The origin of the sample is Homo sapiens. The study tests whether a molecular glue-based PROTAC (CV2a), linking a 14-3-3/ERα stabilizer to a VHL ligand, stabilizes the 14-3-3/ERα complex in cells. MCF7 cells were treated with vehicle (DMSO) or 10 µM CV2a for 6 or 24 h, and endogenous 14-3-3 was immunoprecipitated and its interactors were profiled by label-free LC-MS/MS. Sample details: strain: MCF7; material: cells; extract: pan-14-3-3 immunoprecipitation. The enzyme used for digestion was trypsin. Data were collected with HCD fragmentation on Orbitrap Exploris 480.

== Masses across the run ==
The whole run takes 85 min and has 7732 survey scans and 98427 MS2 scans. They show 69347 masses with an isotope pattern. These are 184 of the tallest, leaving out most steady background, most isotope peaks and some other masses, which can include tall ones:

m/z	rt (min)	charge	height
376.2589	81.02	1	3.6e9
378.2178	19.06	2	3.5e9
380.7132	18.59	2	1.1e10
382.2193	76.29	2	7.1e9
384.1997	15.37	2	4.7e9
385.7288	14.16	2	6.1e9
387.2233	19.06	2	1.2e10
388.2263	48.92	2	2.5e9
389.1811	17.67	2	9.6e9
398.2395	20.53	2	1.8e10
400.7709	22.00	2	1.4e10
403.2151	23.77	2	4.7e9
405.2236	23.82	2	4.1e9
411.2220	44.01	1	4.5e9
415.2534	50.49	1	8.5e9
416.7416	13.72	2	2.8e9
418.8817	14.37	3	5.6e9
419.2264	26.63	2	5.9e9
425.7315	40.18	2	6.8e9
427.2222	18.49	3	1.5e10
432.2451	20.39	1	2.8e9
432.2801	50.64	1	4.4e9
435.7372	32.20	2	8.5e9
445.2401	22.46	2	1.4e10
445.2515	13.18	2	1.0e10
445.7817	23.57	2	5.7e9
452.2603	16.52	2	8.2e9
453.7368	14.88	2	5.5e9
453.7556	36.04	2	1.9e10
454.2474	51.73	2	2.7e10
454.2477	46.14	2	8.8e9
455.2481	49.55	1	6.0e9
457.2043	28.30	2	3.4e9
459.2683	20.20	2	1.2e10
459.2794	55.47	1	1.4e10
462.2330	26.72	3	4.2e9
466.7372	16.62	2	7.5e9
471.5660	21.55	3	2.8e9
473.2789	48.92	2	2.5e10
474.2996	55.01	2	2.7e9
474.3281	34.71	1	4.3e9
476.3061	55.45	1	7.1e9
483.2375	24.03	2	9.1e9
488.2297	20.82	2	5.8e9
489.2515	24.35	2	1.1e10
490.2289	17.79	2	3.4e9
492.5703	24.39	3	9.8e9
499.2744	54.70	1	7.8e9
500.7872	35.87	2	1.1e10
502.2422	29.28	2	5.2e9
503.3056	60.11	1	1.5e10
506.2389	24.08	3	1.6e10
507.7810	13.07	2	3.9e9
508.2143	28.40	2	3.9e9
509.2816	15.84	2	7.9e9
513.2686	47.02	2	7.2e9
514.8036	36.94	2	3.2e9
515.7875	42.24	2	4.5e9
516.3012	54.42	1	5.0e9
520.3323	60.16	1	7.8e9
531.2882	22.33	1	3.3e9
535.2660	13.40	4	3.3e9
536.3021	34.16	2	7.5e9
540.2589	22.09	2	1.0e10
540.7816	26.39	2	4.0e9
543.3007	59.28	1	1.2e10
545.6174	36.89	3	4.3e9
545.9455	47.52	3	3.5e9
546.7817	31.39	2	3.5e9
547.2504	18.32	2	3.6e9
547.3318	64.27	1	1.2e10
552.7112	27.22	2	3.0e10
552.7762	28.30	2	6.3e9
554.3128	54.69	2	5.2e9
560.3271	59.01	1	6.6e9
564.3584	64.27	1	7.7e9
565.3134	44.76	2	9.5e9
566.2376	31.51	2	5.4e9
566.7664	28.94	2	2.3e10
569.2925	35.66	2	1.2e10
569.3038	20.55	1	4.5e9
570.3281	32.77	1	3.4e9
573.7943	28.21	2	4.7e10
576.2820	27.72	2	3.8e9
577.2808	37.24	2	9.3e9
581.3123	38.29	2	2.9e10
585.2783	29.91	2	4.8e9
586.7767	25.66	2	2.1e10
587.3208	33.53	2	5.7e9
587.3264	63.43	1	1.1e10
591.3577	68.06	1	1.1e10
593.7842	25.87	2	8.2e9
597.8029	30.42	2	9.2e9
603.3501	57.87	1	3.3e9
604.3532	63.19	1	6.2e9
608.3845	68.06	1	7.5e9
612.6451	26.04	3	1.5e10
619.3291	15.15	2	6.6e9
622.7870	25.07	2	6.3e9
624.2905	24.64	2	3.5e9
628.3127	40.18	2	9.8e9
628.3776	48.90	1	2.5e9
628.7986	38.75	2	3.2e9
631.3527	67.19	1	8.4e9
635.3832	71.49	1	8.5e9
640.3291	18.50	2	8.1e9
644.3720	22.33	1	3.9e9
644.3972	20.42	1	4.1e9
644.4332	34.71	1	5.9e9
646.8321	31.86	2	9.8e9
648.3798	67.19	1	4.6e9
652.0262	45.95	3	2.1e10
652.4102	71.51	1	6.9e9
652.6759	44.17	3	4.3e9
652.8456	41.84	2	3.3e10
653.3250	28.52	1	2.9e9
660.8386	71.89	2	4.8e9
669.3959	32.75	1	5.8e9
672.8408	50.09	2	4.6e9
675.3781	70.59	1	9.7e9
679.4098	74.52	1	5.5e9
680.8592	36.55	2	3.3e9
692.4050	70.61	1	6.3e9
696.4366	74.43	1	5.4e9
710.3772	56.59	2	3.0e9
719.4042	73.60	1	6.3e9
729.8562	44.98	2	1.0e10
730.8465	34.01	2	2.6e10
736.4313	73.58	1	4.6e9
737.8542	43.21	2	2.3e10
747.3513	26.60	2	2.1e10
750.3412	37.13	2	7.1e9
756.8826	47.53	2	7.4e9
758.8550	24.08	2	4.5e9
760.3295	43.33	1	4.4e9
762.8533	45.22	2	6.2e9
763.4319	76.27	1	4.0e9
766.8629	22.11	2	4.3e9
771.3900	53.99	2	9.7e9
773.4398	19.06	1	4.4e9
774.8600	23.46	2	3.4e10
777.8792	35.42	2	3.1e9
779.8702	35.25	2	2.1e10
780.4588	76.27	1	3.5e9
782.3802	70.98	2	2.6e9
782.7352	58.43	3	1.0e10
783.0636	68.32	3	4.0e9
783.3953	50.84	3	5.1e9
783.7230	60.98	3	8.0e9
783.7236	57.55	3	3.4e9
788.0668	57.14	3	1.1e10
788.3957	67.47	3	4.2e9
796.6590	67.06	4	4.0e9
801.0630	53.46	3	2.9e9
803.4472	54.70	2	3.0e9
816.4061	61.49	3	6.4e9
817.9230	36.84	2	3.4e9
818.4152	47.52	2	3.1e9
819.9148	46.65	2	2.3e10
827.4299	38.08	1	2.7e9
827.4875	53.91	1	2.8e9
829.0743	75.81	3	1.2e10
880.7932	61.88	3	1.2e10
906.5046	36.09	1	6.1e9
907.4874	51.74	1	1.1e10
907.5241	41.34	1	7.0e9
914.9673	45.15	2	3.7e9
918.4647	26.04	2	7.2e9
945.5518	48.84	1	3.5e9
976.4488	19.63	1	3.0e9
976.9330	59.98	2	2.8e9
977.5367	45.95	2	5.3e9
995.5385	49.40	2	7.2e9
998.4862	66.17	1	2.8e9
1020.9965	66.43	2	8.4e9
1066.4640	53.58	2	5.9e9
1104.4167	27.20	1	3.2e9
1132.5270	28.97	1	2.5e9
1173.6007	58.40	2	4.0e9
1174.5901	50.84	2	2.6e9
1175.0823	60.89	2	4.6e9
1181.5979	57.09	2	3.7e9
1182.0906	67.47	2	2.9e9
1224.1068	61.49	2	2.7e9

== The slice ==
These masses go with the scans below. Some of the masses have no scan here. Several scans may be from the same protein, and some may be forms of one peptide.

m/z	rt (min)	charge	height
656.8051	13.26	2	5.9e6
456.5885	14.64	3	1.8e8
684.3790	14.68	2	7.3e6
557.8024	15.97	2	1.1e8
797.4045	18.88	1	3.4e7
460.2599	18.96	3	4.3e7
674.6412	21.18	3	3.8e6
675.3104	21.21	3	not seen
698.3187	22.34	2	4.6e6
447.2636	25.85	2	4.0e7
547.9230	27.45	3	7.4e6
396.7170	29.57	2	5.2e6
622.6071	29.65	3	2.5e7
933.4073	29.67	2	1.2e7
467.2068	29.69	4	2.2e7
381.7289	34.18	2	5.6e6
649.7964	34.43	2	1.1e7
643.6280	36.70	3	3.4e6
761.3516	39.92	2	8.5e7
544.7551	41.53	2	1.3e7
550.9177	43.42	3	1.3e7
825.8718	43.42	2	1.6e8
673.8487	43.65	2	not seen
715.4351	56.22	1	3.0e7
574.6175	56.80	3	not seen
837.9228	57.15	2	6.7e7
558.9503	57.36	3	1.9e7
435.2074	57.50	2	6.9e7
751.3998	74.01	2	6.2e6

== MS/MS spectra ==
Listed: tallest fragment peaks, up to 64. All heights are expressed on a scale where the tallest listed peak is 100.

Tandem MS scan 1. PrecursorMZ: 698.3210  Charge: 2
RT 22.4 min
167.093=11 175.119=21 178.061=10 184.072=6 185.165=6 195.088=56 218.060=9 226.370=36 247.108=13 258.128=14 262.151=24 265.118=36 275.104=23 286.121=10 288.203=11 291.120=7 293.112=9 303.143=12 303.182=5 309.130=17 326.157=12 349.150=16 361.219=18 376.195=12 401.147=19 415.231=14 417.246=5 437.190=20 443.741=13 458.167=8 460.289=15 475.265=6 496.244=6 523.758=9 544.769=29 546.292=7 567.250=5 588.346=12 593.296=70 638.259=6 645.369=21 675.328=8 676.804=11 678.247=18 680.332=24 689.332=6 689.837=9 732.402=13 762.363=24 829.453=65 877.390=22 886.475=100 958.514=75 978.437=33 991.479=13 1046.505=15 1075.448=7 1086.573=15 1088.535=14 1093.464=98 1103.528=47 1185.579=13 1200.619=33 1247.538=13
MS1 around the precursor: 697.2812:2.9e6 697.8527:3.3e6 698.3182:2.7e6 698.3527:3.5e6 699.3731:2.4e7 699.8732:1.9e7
Leading candidate: EYGC(cam)GPSGQVVSR
Probability: 99%
What each peak is: y1 at 175.119; y2 at 262.151; a2 at 265.118; b2-H2O at 275.104; b2 at 293.112; y3 at 361.219; y8++ at 415.231; y9++ at 443.741; y4 at 460.289; y10++ at 523.758; y5 at 588.346; y6 at 645.369; y7 at 732.402; y8 at 829.453; y9 at 886.475; y10 at 1046.505; y11 at 1103.528

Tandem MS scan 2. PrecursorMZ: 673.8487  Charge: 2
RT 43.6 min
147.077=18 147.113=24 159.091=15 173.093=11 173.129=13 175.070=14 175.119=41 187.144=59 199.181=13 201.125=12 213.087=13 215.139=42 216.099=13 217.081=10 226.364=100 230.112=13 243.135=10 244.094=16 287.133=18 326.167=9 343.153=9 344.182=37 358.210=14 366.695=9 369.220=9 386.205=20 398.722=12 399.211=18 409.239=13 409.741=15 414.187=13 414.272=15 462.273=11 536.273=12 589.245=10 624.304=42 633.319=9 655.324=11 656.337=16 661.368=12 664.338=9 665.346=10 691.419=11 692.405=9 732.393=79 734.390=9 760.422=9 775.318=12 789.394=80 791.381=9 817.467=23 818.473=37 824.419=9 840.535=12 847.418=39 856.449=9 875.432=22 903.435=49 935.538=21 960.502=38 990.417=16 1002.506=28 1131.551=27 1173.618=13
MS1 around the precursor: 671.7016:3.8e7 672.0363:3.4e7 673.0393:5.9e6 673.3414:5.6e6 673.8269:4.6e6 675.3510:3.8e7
Leading candidate: TLEVNPMTGEVR with an M+1 precursor
Probability: 80%
What each peak is: y1 at 175.119; a2 at 187.144; b2 at 215.139; b3 at 344.182; y3-NH3 at 386.205; p-H2O++ at 664.338; y7 at 789.394; y8 at 903.435; y9 at 1002.506; y10 at 1131.551

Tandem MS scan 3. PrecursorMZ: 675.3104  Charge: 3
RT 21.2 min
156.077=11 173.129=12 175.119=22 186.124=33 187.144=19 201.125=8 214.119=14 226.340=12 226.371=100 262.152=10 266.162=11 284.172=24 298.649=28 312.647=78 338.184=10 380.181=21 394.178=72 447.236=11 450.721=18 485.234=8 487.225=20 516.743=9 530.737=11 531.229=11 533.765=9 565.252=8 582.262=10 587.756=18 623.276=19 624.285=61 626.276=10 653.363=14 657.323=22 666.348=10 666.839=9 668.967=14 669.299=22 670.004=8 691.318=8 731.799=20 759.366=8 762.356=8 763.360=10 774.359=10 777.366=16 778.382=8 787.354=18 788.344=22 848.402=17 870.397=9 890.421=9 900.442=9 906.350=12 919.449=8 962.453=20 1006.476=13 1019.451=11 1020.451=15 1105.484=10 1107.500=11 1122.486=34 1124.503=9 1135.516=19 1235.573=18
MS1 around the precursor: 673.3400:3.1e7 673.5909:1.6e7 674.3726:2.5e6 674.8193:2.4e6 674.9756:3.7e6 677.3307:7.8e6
Leading candidate: RDGTGHYLC(cam)NAC(cam)GLYHK with an M+2 precursor
Probability: 99%
What each peak is: b3-H2O++ at 156.077; y2-H2O at 266.162; y2 at 284.172; b6++ at 312.647; b7++ at 394.178; y3 at 447.236; b8++ at 450.721; b5 at 487.225; b9++ at 530.737; b10++ at 587.756; b11++ at 623.276; b6 at 624.285; p-NH3+++ at 668.967; p-NH3+++ 13C at 669.299; b13++ at 731.799; y6 at 777.366; b7 at 787.354; b14++ at 788.344; y7 at 848.402; b8 at 900.442; y8 at 962.453; y9 at 1122.486; y10 at 1235.573

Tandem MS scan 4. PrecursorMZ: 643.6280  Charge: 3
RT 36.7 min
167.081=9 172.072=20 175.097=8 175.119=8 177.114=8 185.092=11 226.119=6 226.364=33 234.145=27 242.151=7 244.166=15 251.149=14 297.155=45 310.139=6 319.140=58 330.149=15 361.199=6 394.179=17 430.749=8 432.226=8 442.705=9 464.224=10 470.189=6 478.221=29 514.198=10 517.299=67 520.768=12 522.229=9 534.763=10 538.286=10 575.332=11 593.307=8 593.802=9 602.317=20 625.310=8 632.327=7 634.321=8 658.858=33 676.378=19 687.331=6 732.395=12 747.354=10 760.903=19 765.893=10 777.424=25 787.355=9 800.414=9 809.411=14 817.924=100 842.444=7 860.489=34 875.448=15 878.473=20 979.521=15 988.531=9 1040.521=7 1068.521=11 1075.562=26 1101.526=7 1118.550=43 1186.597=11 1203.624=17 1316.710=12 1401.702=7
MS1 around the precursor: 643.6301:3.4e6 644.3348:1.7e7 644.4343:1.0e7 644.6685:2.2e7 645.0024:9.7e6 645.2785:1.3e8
Leading candidate: AGTSC(cam)ANC(cam)QTTTTTLWR
Probability: 90%
What each peak is: y1 at 175.119; y2 at 361.199; y4 at 575.332; y10-H2O++ at 625.310; y5 at 676.378; y6 at 777.424; y7 at 878.473; y8 at 979.521

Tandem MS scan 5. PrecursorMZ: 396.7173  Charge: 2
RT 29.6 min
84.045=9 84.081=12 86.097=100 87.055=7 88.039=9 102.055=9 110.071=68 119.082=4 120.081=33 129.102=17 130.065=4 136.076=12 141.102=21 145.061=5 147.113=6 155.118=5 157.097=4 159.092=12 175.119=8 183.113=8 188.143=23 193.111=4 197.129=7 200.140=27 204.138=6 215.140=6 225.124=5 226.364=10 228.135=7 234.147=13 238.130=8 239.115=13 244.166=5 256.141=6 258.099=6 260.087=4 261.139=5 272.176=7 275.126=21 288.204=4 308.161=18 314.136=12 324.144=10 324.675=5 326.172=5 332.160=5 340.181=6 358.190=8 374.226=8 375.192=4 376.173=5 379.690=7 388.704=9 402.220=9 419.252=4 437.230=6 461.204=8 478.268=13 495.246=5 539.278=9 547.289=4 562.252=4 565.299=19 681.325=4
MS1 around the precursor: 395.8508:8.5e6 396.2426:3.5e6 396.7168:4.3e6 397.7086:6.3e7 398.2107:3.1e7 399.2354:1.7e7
Leading candidate: NLSPFSK
Probability: 55%
What each peak is: K-NH3 immonium at 84.081; L/I immonium at 86.097; a1 at 87.055; F immonium at 120.081; y1-H2O at 129.102; y1 at 147.113; a2 at 200.140; b2 at 228.135; y2 at 234.147; int(SPF) at 332.160; y4 at 478.268; y5-H2O at 547.289; y5 at 565.299

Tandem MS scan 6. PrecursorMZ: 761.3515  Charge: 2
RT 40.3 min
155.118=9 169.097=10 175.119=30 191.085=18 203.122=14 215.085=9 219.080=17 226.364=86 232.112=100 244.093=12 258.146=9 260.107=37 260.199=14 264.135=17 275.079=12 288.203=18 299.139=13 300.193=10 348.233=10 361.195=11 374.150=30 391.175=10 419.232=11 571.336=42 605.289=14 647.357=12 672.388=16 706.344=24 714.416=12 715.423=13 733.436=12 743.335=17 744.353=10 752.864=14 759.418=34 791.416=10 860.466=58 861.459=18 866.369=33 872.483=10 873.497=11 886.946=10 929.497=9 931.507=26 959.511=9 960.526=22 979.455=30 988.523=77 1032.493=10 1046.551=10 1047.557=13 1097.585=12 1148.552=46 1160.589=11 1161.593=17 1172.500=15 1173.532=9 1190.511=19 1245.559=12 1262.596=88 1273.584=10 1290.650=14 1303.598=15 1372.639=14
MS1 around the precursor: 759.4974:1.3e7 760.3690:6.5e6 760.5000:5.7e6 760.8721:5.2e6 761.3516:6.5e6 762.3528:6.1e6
Leading candidate: C(cam)VNC(cam)GATSTPLWR
Probability: 99%
What each peak is: y1 at 175.119; a2 at 232.112; b2 at 260.107; int(NC(cam)) at 275.079; y2 at 361.195; b3 at 374.150; y4 at 571.336; y5 at 672.388; y6 at 759.418; y7 at 860.466; y8 at 931.507; y9 at 988.523; y10 at 1148.552; y11-NH3 at 1245.559; y11 at 1262.596

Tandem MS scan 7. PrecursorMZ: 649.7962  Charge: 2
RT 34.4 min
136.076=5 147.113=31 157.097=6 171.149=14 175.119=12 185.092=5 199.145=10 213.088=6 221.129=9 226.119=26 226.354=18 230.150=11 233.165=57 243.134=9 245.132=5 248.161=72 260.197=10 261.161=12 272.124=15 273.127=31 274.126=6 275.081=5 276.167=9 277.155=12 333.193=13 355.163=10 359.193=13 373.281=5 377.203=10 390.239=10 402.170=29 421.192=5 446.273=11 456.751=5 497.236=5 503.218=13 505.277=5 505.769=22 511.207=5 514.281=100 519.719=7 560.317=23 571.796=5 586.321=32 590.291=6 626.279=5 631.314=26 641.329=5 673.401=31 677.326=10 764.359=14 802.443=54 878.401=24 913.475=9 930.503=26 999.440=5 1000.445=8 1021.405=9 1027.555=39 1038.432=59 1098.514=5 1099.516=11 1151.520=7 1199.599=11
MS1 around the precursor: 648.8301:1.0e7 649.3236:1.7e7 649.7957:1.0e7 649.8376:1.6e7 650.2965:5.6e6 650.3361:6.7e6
Leading candidate: FLC(cam)NSSQEWK
Probability: 99%
What each peak is: y1 at 147.113; a2 at 233.165; b2 at 261.161; y2 at 333.193; b3 at 421.192; y8-NH3++ at 511.207; y8++ at 519.719; y4 at 590.291; y5 at 677.326; y6 at 764.359; y7 at 878.401; y8-NH3 at 1021.405; y8 at 1038.432; y9 at 1151.520

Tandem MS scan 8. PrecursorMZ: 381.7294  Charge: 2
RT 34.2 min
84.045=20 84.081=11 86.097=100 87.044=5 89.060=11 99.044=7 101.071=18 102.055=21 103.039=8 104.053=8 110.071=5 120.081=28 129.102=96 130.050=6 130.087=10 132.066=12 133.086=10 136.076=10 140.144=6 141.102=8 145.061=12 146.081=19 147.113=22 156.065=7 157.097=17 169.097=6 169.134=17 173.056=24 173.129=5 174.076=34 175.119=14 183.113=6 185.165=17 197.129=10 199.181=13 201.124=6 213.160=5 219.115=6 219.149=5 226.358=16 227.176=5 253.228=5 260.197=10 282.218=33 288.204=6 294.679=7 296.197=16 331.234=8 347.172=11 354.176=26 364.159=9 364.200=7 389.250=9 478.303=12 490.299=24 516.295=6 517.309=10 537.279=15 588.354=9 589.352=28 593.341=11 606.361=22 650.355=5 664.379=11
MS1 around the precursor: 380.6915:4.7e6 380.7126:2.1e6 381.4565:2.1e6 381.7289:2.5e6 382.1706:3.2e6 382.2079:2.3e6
Leading candidate: GVQFALK
Probability: 98%
What each peak is: Q-NH3 immonium at 84.045; K-NH3 immonium at 84.081; L/I immonium at 86.097; Q immonium at 101.071; F immonium at 120.081; a2 at 129.102; y1-NH3 at 130.087; y1 at 147.113; b2 at 157.097; y2 at 260.197; y3 at 331.234; int(QFA) at 347.172; y4 at 478.303; y5 at 606.361

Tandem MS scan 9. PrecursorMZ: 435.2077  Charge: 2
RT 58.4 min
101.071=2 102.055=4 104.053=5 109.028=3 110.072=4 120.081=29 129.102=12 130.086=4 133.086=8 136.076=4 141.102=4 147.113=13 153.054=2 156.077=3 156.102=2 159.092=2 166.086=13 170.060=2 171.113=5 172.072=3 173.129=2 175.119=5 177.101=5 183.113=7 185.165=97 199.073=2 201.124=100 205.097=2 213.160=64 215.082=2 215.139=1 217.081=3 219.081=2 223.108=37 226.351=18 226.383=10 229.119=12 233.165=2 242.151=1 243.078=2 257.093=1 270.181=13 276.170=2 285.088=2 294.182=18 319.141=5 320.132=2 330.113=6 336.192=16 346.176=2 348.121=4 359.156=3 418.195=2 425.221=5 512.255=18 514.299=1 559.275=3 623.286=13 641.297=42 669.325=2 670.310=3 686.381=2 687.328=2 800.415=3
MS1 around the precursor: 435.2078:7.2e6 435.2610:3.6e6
Leading candidate: DLESMFK
Probability: 99%
What each peak is: E immonium at 102.055; M immonium at 104.053; F immonium at 120.081; y1-H2O at 129.102; y1-NH3 at 130.086; y1 at 147.113; a2 at 201.124; b2 at 229.119; y2-H2O at 276.170; y2 at 294.182; int(ESM-H2O) at 330.113; int(ESM) at 348.121; y3 at 425.221; y4 at 512.255; y5-H2O at 623.286; y5 at 641.297

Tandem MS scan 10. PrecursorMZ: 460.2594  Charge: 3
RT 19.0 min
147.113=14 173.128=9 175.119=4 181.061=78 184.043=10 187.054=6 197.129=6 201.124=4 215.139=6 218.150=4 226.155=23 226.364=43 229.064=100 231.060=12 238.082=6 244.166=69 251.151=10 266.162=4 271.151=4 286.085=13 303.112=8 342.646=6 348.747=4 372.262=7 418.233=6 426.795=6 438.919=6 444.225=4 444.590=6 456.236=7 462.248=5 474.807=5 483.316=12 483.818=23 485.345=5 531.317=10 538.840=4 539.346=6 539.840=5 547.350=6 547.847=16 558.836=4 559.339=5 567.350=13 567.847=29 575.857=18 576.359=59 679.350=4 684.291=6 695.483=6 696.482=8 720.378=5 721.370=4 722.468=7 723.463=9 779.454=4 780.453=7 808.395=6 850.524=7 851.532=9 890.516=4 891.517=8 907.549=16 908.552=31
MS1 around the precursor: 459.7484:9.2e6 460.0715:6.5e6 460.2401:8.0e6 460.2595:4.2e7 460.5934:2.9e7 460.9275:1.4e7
Leading candidate: MN(-nh3)GQNRPLIKPK
Probability: 70%
What each peak is: y1 at 147.113; y2-H2O at 226.155; b2 at 229.064; y2 at 244.166; b3 at 286.085; b6++ at 342.646; y3 at 372.262; y8-NH3++ at 474.807; y8++ at 483.316; y4 at 485.345; y9-NH3++ at 538.840; y9++ at 547.350; y10-NH3++ at 567.350; y10++ at 575.857; b6 at 684.291; y6 at 695.483

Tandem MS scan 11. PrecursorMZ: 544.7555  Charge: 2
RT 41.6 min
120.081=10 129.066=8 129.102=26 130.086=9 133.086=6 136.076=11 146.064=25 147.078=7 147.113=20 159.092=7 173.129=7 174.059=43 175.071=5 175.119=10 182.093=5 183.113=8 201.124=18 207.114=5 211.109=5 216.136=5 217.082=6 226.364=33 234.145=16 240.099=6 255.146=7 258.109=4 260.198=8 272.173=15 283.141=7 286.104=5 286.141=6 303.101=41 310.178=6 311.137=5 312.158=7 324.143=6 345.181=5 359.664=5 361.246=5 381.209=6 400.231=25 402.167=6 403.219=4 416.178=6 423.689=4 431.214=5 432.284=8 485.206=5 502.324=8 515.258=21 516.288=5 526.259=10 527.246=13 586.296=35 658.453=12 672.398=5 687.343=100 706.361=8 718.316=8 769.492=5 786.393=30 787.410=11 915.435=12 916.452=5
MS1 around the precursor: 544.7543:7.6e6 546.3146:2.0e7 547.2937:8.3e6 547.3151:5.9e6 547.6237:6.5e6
Leading candidate: (ac)-MEVTADQPR
Probability: 99%
What each peak is: a1 at 146.064; int(VT-CO) at 173.129; b1 at 174.059; y1 at 175.119; int(VT-H2O) at 183.113; int(VT) at 201.124; y2-NH3 at 255.146; y2 at 272.173; b2 at 303.101; y3 at 400.231; b3 at 402.167; int(TADQ) at 416.178; b4-H2O at 485.206; y4 at 515.258; y5 at 586.296; y6 at 687.343

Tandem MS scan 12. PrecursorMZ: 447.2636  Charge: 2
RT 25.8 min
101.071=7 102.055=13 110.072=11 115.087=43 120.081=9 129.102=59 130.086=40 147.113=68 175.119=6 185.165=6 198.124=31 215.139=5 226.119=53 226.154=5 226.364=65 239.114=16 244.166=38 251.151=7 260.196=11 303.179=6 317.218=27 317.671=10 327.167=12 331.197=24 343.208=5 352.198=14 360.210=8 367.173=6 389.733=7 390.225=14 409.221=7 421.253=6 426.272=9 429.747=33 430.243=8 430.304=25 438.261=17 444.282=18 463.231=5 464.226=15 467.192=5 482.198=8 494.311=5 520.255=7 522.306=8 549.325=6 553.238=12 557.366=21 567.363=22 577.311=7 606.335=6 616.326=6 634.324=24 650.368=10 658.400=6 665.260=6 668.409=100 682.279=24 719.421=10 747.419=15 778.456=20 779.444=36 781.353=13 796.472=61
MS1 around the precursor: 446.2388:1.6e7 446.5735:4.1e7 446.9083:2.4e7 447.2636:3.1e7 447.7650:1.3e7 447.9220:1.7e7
Leading candidate: PQTHLGLK
Probability: 99%
What each peak is: Q immonium at 101.071; H immonium at 110.072; y1-H2O at 129.102; y1-NH3 at 130.086; y1 at 147.113; a2 at 198.124; b2 at 226.119; int(TH) at 239.114; int(HL) at 251.151; y2 at 260.196; y3 at 317.218; b6++ at 317.671; b3 at 327.167; int(THL) at 352.198; int(QTH) at 367.173; y7-H2O++ at 389.733; y7-NH3++ at 390.225; int(THLG) at 409.221; y4 at 430.304; p-H2O++ at 438.261; b4 at 464.226; y5 at 567.363; b5 at 577.311; a6 at 606.335; b6-H2O at 616.326; b6 at 634.324; y6 at 668.409; a7 at 719.421; b7 at 747.419; y7-H2O at 778.456; y7-NH3 at 779.444; y7 at 796.472

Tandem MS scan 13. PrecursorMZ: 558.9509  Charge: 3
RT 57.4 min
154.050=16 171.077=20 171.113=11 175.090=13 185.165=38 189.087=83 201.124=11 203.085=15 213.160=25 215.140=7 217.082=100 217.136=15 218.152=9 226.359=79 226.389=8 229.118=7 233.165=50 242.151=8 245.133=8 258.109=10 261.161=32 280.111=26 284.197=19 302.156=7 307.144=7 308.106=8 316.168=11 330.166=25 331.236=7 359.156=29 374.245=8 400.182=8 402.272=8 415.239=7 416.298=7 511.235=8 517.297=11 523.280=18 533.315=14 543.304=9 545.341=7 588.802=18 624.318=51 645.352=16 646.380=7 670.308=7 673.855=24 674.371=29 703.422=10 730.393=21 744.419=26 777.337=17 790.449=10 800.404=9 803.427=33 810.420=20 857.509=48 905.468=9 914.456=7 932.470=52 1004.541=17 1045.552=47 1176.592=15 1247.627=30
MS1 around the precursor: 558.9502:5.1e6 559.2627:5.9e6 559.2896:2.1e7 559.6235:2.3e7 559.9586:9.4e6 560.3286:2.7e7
Leading candidate: AAAGELQEDSGLMALAK
Probability: 90%
What each peak is: y2-NH3 at 201.124; y2 at 218.152; y3 at 331.236; b5 at 400.182; y4 at 402.272; y5 at 533.315; y7 at 703.422; y8 at 790.449; y9 at 905.468

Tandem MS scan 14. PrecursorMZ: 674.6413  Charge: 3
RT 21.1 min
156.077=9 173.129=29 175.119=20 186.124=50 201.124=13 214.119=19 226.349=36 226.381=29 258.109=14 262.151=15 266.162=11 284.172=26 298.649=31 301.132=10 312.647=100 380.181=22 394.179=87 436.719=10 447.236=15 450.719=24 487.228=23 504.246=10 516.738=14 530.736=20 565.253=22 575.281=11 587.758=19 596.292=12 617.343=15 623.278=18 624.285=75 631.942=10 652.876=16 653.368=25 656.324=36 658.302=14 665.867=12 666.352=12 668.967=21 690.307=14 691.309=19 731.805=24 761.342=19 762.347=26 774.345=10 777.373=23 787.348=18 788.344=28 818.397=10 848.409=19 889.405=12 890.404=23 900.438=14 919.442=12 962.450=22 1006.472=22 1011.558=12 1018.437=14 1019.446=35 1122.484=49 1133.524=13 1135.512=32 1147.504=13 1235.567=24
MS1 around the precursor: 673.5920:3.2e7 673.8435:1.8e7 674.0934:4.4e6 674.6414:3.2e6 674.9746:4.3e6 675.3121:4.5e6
Leading candidate: RDGTGHYLC(cam)NAC(cam)GLYHK
Probability: 99%
What each peak is: b3-H2O++ at 156.077; y2-H2O at 266.162; y2 at 284.172; int(HY) at 301.132; b6++ at 312.647; b7++ at 394.179; y3 at 447.236; b8++ at 450.719; b5 at 487.228; b9++ at 530.736; b10++ at 587.758; a6 at 596.292; y5 at 617.343; b11++ at 623.278; b6 at 624.285; p-NH3+++ at 668.967; y11-NH3++ at 691.309; b13++ at 731.805; y6 at 777.373; b7 at 787.348; b14++ at 788.344; y7 at 848.409; b8 at 900.438; y8 at 962.450; y9 at 1122.484; y10 at 1235.567
Likely co-fragmented peptide: SLQEQADAAEER, charge 2, m/z 673.81; its peaks: y1 at 175.119; b2 at 201.124; y4 at 504.246; y5 at 575.281; y6 at 690.307; y7 at 761.342; y8 at 889.405

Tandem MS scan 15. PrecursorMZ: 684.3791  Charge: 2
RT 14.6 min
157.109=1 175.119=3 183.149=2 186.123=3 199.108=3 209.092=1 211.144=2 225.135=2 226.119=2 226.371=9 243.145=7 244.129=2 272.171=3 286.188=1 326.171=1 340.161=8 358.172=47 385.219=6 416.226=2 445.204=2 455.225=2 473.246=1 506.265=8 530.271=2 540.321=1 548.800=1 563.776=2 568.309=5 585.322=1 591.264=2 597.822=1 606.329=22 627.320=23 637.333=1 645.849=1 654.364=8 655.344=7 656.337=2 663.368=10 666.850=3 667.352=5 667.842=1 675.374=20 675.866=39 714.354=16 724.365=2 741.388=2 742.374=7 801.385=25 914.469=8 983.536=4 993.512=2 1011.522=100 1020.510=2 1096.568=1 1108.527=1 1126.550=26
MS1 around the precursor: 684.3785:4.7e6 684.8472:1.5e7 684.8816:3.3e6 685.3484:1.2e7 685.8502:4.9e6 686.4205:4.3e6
Leading candidate: RLDINEGAARPR
Probability: 90%
What each peak is: y1-H2O at 157.109; y1 at 175.119; y2 at 272.171; b3 at 385.219; b10++ at 548.800; y11++ at 606.329; p-H2O++ at 675.374; p-NH3++ at 675.866; b6-NH3 at 724.365; b6 at 741.388; y9 at 983.536
Likely co-fragmented peptide: GGKDPLSSPGGPGSR, charge 2, m/z 684.85; its peaks: b3 at 243.145; b4 at 358.172; y4 at 416.226; b5 at 455.225; y5 at 473.246; y6 at 530.271; b6 at 568.309; y7 at 627.320; b7 at 655.344; y8 at 714.354; b8 at 742.374; y9 at 801.385; y10 at 914.469; y11 at 1011.522; y12 at 1126.550

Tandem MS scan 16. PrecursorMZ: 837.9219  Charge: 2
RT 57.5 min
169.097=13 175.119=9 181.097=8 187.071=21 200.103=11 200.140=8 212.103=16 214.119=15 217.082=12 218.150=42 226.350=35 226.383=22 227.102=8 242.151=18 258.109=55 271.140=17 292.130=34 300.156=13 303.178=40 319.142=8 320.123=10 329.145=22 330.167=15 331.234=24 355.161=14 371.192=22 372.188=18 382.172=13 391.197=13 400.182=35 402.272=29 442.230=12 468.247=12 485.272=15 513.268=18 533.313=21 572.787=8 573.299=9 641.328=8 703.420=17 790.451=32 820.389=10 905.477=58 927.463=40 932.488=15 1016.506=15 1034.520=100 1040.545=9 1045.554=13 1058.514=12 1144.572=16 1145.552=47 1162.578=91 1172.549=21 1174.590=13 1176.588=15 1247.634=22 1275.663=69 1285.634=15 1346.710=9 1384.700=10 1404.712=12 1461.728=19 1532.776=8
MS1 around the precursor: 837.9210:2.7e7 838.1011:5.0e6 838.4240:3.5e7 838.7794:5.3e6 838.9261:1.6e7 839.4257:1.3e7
The same neutral mass as scan 13, at another charge and at about the same time. Shared peaks include scan 13's b5, y2, y3, y4, y5, y7, y8 and y9.
Leading candidate: AAAGELQEDSGLMALAK
Probability: 99%
What each peak is: int(GE) at 187.071; int(AAG) at 200.103; y2-H2O at 200.140; b3 at 214.119; y2 at 218.150; int(LQ) at 242.151; int(QE) at 258.109; b4 at 271.140; int(GEL) at 300.156; int(AAGE) at 329.145; y3 at 331.234; int(ELQ) at 371.192; a5 at 372.188; b5-H2O at 382.172; b5 at 400.182; y4 at 402.272; a6 at 485.272; b6 at 513.268; y5 at 533.313; y11-H2O++ at 572.787; b7 at 641.328; y7 at 703.420; y8 at 790.451; y9 at 905.477; y10-H2O at 1016.506; y10 at 1034.520; y11-H2O at 1144.572; y11-NH3 at 1145.552; y11 at 1162.578; y12 at 1275.663; y13 at 1404.712; y14 at 1461.728; y15 at 1532.776

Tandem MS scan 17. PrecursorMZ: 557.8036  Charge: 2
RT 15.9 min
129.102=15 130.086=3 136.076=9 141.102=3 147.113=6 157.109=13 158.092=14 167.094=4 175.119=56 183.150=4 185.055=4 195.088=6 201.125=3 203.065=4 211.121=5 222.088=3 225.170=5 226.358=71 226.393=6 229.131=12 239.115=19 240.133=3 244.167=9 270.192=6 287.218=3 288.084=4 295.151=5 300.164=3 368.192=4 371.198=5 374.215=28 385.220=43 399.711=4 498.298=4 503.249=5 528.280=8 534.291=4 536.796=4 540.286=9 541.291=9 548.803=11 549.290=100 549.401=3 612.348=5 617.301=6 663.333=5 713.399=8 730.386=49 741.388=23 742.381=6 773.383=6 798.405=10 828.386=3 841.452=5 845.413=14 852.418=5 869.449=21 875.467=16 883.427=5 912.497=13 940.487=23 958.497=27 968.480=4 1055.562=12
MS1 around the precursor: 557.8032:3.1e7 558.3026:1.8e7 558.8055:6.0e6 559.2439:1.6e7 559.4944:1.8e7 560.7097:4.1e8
Against scan 15, this peptide measures about 253.15 Da lighter. Recurring here: that scan's b3, b6 and y1. Moved by the same mass: that scan's y9 to 730.386 (y7 here).
Leading candidate: RLDINEGAAR
Probability: 99%
What each peak is: y1-H2O at 157.109; y1-NH3 at 158.092; y1 at 175.119; y2-NH3 at 229.131; b2 at 270.192; y3-NH3 at 300.164; b3-NH3 at 368.192; b6++ at 371.198; y4 at 374.215; b3 at 385.220; b7++ at 399.711; p-H2O++ at 548.803; p-NH3++ at 549.290; b5 at 612.348; y6 at 617.301; a6 at 713.399; y7 at 730.386; b6 at 741.388; b7 at 798.405; y8-NH3 at 828.386; a8 at 841.452; y8 at 845.413; b8-NH3 at 852.418; b8 at 869.449; a9 at 912.497; b9 at 940.487; y9 at 958.497

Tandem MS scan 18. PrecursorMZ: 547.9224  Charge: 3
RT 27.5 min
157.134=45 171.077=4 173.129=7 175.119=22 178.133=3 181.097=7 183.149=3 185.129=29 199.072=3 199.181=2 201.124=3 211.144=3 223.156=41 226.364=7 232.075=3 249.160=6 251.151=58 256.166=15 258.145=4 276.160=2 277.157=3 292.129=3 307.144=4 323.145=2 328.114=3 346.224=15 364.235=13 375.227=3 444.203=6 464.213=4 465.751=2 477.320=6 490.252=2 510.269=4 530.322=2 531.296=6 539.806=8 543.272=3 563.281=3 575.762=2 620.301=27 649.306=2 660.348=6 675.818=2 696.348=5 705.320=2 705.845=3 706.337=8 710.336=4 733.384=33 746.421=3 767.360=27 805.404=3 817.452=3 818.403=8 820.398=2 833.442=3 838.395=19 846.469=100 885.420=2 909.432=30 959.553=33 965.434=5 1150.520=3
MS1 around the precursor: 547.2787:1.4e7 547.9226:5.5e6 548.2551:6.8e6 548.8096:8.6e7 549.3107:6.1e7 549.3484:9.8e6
Leading candidate: YQSLGQC(cam)VYVHC(cam)K
Probability: 90%
What each peak is: b2 at 292.129; y2 at 307.144; y3 at 444.203; y4 at 543.272; y9++ at 575.762; y11++ at 675.818; y5 at 706.337; y6 at 805.404; y7 at 965.434; y9 at 1150.520
Likely co-fragmented peptide: HLLIGVSSDR, charge 2, m/z 548.81; its peaks: y1 at 175.119; b2 at 251.151; b3 at 364.235; y4 at 464.213; b4 at 477.320; y5 at 563.281; y6 at 620.301; y7 at 733.384; y8 at 846.469; y9 at 959.553

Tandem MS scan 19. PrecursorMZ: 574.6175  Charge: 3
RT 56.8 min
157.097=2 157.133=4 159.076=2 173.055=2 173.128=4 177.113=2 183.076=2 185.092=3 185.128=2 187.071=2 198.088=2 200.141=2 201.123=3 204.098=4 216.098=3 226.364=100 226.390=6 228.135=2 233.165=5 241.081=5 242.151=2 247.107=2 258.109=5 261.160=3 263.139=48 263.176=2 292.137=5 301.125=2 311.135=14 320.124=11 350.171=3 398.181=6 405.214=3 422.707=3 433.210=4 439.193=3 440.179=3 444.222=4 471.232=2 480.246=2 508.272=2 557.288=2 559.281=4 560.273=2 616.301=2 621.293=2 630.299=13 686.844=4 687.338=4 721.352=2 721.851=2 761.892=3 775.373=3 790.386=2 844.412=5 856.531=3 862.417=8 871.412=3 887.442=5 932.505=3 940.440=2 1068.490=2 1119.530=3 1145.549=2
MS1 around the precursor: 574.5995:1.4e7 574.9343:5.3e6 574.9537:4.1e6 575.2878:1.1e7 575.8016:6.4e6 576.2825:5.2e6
Leading candidate: ALGSHHTASPWNLSPF
Probability: 99%
What each peak is: a2 at 157.133; b2 at 185.128; b3 at 242.151; y2 at 263.139; y3 at 350.171; int(PWN) at 398.181; b9-H2O++ at 422.707; b10-H2O++ at 471.232; y5-NH3 at 560.273; b12-H2O++ at 621.293; b12++ at 630.299; b13++ at 686.844; b14-H2O++ at 721.352; b14-NH3++ at 721.851; b9-H2O at 844.412; b9 at 862.417; b11 at 1145.549

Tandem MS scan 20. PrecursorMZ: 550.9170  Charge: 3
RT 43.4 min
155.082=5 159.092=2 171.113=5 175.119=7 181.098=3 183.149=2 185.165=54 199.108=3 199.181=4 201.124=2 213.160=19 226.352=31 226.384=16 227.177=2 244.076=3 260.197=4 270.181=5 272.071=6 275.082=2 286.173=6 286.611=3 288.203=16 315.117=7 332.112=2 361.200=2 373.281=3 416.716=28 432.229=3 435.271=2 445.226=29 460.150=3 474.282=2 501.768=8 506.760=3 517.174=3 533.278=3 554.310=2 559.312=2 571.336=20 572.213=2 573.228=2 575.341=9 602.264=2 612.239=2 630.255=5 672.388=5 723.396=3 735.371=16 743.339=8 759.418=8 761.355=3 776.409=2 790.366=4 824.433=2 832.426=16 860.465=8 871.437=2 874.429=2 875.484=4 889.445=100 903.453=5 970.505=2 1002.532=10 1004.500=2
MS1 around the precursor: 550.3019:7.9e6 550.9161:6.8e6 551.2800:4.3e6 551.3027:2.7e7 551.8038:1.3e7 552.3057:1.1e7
Compared with scan 6, this peptide measures about 129.04 Da heavier. Shared peaks include scan 6's y1, y2, y4, y5, y6 and y7.
Leading candidate: EC(cam)VNC(cam)GATSTPLWR
Probability: 90%
What each peak is: W immonium at 159.092; y1 at 175.119; b2-H2O at 272.071; y4++ at 286.173; y2 at 361.200; y3 at 474.282; y4-NH3 at 554.310; y4 at 571.336; y5 at 672.388; y6 at 759.418; y13++ at 761.355; y7 at 860.465; y9-H2O at 970.505
Likely co-fragmented peptide: VLGPC(cam)SDILK, charge 2, m/z 551.30; its peaks: b2 at 213.160; y2 at 260.197; b3 at 270.181; y3 at 373.281; y5 at 575.341; y6 at 735.371; y7 at 832.426; y8 at 889.445; y9 at 1002.532

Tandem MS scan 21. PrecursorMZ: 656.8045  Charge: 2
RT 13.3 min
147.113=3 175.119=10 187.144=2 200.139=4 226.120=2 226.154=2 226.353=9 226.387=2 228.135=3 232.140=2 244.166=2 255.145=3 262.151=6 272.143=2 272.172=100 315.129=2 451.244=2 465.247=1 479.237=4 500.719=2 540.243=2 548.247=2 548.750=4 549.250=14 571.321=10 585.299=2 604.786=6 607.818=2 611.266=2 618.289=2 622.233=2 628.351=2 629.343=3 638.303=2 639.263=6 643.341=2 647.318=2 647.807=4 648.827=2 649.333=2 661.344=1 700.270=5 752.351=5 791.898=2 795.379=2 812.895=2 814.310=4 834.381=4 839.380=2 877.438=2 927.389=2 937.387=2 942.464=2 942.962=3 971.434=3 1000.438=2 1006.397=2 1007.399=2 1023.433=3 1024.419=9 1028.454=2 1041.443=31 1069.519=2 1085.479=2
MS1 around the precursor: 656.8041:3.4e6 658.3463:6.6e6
Leading candidate: NLNHC(cam)ISSDPR
Probability: 99%
What each peak is: y1 at 175.119; a2 at 200.139; b2 at 228.135; y2-NH3 at 255.145; y2 at 272.172; a4 at 451.244; b4 at 479.237; b5 at 639.263; p-H2O++ at 647.807; b6 at 752.351; y7 at 834.381; b7 at 839.380; y8 at 971.434; b9-H2O at 1023.433; b9-NH3 at 1024.419; b9 at 1041.443; y9 at 1085.479

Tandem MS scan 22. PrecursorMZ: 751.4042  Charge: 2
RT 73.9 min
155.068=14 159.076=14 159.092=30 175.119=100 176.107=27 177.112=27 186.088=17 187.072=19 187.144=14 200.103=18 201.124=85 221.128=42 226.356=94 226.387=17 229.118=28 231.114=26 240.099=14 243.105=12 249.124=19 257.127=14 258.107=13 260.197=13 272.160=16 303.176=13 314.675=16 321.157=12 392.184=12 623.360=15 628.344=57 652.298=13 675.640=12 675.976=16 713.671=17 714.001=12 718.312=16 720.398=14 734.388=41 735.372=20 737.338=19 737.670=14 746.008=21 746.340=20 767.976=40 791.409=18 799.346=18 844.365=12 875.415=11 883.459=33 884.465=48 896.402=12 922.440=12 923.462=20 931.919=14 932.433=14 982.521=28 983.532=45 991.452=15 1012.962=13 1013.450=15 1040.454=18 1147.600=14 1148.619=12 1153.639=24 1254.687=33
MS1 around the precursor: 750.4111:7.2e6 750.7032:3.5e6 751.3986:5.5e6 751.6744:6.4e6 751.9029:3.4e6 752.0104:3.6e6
Leading candidate: FTTGLVYDTLMLK
Probability: 90%
What each peak is: a2 at 221.128; b2-H2O at 231.114; b2 at 249.124; y2 at 260.197; y6 at 720.398; y7 at 883.459; y8 at 982.521

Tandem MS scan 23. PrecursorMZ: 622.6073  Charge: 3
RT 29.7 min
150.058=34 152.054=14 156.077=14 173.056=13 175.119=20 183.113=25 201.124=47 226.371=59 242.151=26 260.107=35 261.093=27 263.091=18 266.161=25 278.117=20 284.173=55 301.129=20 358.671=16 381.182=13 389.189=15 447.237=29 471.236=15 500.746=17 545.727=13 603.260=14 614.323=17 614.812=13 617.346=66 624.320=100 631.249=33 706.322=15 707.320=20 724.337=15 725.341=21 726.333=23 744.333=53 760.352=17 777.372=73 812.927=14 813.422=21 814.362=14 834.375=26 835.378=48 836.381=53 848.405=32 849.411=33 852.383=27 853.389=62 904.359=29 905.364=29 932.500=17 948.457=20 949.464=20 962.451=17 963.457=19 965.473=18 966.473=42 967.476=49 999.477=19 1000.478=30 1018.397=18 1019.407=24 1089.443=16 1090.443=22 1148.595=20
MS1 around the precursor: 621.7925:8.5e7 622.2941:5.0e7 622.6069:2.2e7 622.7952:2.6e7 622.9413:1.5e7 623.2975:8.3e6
Relative to scan 14, the neutral mass is about 156.10 Da lighter. Shared peaks include scan 14's y2, y3, y5, y6, y7 and y8. Shifted by that mass: that scan's b7 to 631.249 (b6 here), b8 to 744.333 (b7 here).
Leading candidate: DGTGHYLC(cam)NAC(cam)GLYHK
Probability: 99%
What each peak is: b2 at 173.056; y2-H2O at 266.161; y2 at 284.173; y6++ at 389.189; y3 at 447.237; int(GHYL) at 471.236; y5 at 617.346; b6 at 631.249; b7-H2O at 726.333; b7 at 744.333; y6-NH3 at 760.352; y6 at 777.372; y7 at 848.405; y7 13C at 849.411; b8 at 904.359; b8 13C at 905.364; y8 at 962.451; y8 13C at 963.457; b9 at 1018.397; b10 at 1089.443

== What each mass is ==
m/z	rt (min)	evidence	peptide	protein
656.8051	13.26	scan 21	NLNHC(cam)ISSDPR	HDAC4
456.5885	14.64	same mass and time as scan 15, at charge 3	RLDINEGAARPR	EFHD1
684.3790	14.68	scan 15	RLDINEGAARPR	EFHD1
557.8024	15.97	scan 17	RLDINEGAAR	EFHD1
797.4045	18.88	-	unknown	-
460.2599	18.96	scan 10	MN(-nh3)GQNRPLIKPK (uncertain)	GATA3 (or a close relative), if the peptide is right
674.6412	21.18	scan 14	RDGTGHYLC(cam)NAC(cam)GLYHK	GATA3 (or a close relative)
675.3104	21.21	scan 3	RDGTGHYLC(cam)NAC(cam)GLYHK with an M+2 precursor	GATA3 (or a close relative)
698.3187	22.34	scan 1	EYGC(cam)GPSGQVVSR	TSPYL5
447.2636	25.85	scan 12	PQTHLGLK	EFHD1 (or a close relative)
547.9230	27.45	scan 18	YQSLGQC(cam)VYVHC(cam)K	PTPMT1
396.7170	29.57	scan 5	NLSPFSK (uncertain)	GATA3, if the peptide is right
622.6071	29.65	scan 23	DGTGHYLC(cam)NAC(cam)GLYHK	GATA3 (or a close relative)
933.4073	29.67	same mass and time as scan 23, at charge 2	DGTGHYLC(cam)NAC(cam)GLYHK	GATA3 (or a close relative)
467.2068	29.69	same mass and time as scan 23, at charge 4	DGTGHYLC(cam)NAC(cam)GLYHK	GATA3 (or a close relative)
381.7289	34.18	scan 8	GVQFALK	PTPMT1
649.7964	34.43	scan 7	FLC(cam)NSSQEWK	PTPMT1
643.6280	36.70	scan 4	AGTSC(cam)ANC(cam)QTTTTTLWR	GATA3
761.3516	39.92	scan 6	C(cam)VNC(cam)GATSTPLWR	GATA3
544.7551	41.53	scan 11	(ac)-MEVTADQPR	GATA3
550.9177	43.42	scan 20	EC(cam)VNC(cam)GATSTPLWR	GATA3
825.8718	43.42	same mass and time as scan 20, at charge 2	EC(cam)VNC(cam)GATSTPLWR	GATA3
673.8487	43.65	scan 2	TLEVNPMTGEVR with an M+1 precursor (uncertain)	PCDHB16, if the peptide is right
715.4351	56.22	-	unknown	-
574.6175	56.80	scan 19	ALGSHHTASPWNLSPF	GATA3
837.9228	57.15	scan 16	AAAGELQEDSGLMALAK	EFHD1
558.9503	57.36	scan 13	AAAGELQEDSGLMALAK	EFHD1
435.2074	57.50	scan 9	DLESMFK	EFHD1
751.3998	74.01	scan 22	FTTGLVYDTLMLK	HDAC4

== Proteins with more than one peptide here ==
- Scans 3, 4, 6, 11, 14, 19, 20 and 23: 7 peptides of Trans-acting T-cell-specific transcription factor GATA-3 (GATA3, P23771). These scans cover residues 1-9, 102-117, 262-292 and 313-329 of its 443 residues. 2 of the peptides could also come from a close relative. Scans 5 and 10 may belong here too.
- Scans 7, 8 and 18: 3 peptides of Phosphatidylglycerophosphatase and protein-tyrosine phosphatase 1 (PTPMT1, Q8WUK0). These scans cover residues 79-88 and 114-133 of its 201 residues.
- Scans 9, 12, 13, 15, 16 and 17: 5 peptides of EF-hand domain-containing protein D1 (EFHD1, Q9BUP0). These scans cover residues 62-73, 94-100, 125-132 and 158-174 of its 239 residues. 1 of the peptides could also come from a close relative.
- Scans 21 and 22: 2 peptides of Histone deacetylase 4 (HDAC4, P56524). These scans cover residues 190-200 and 652-664 of its 1084 residues.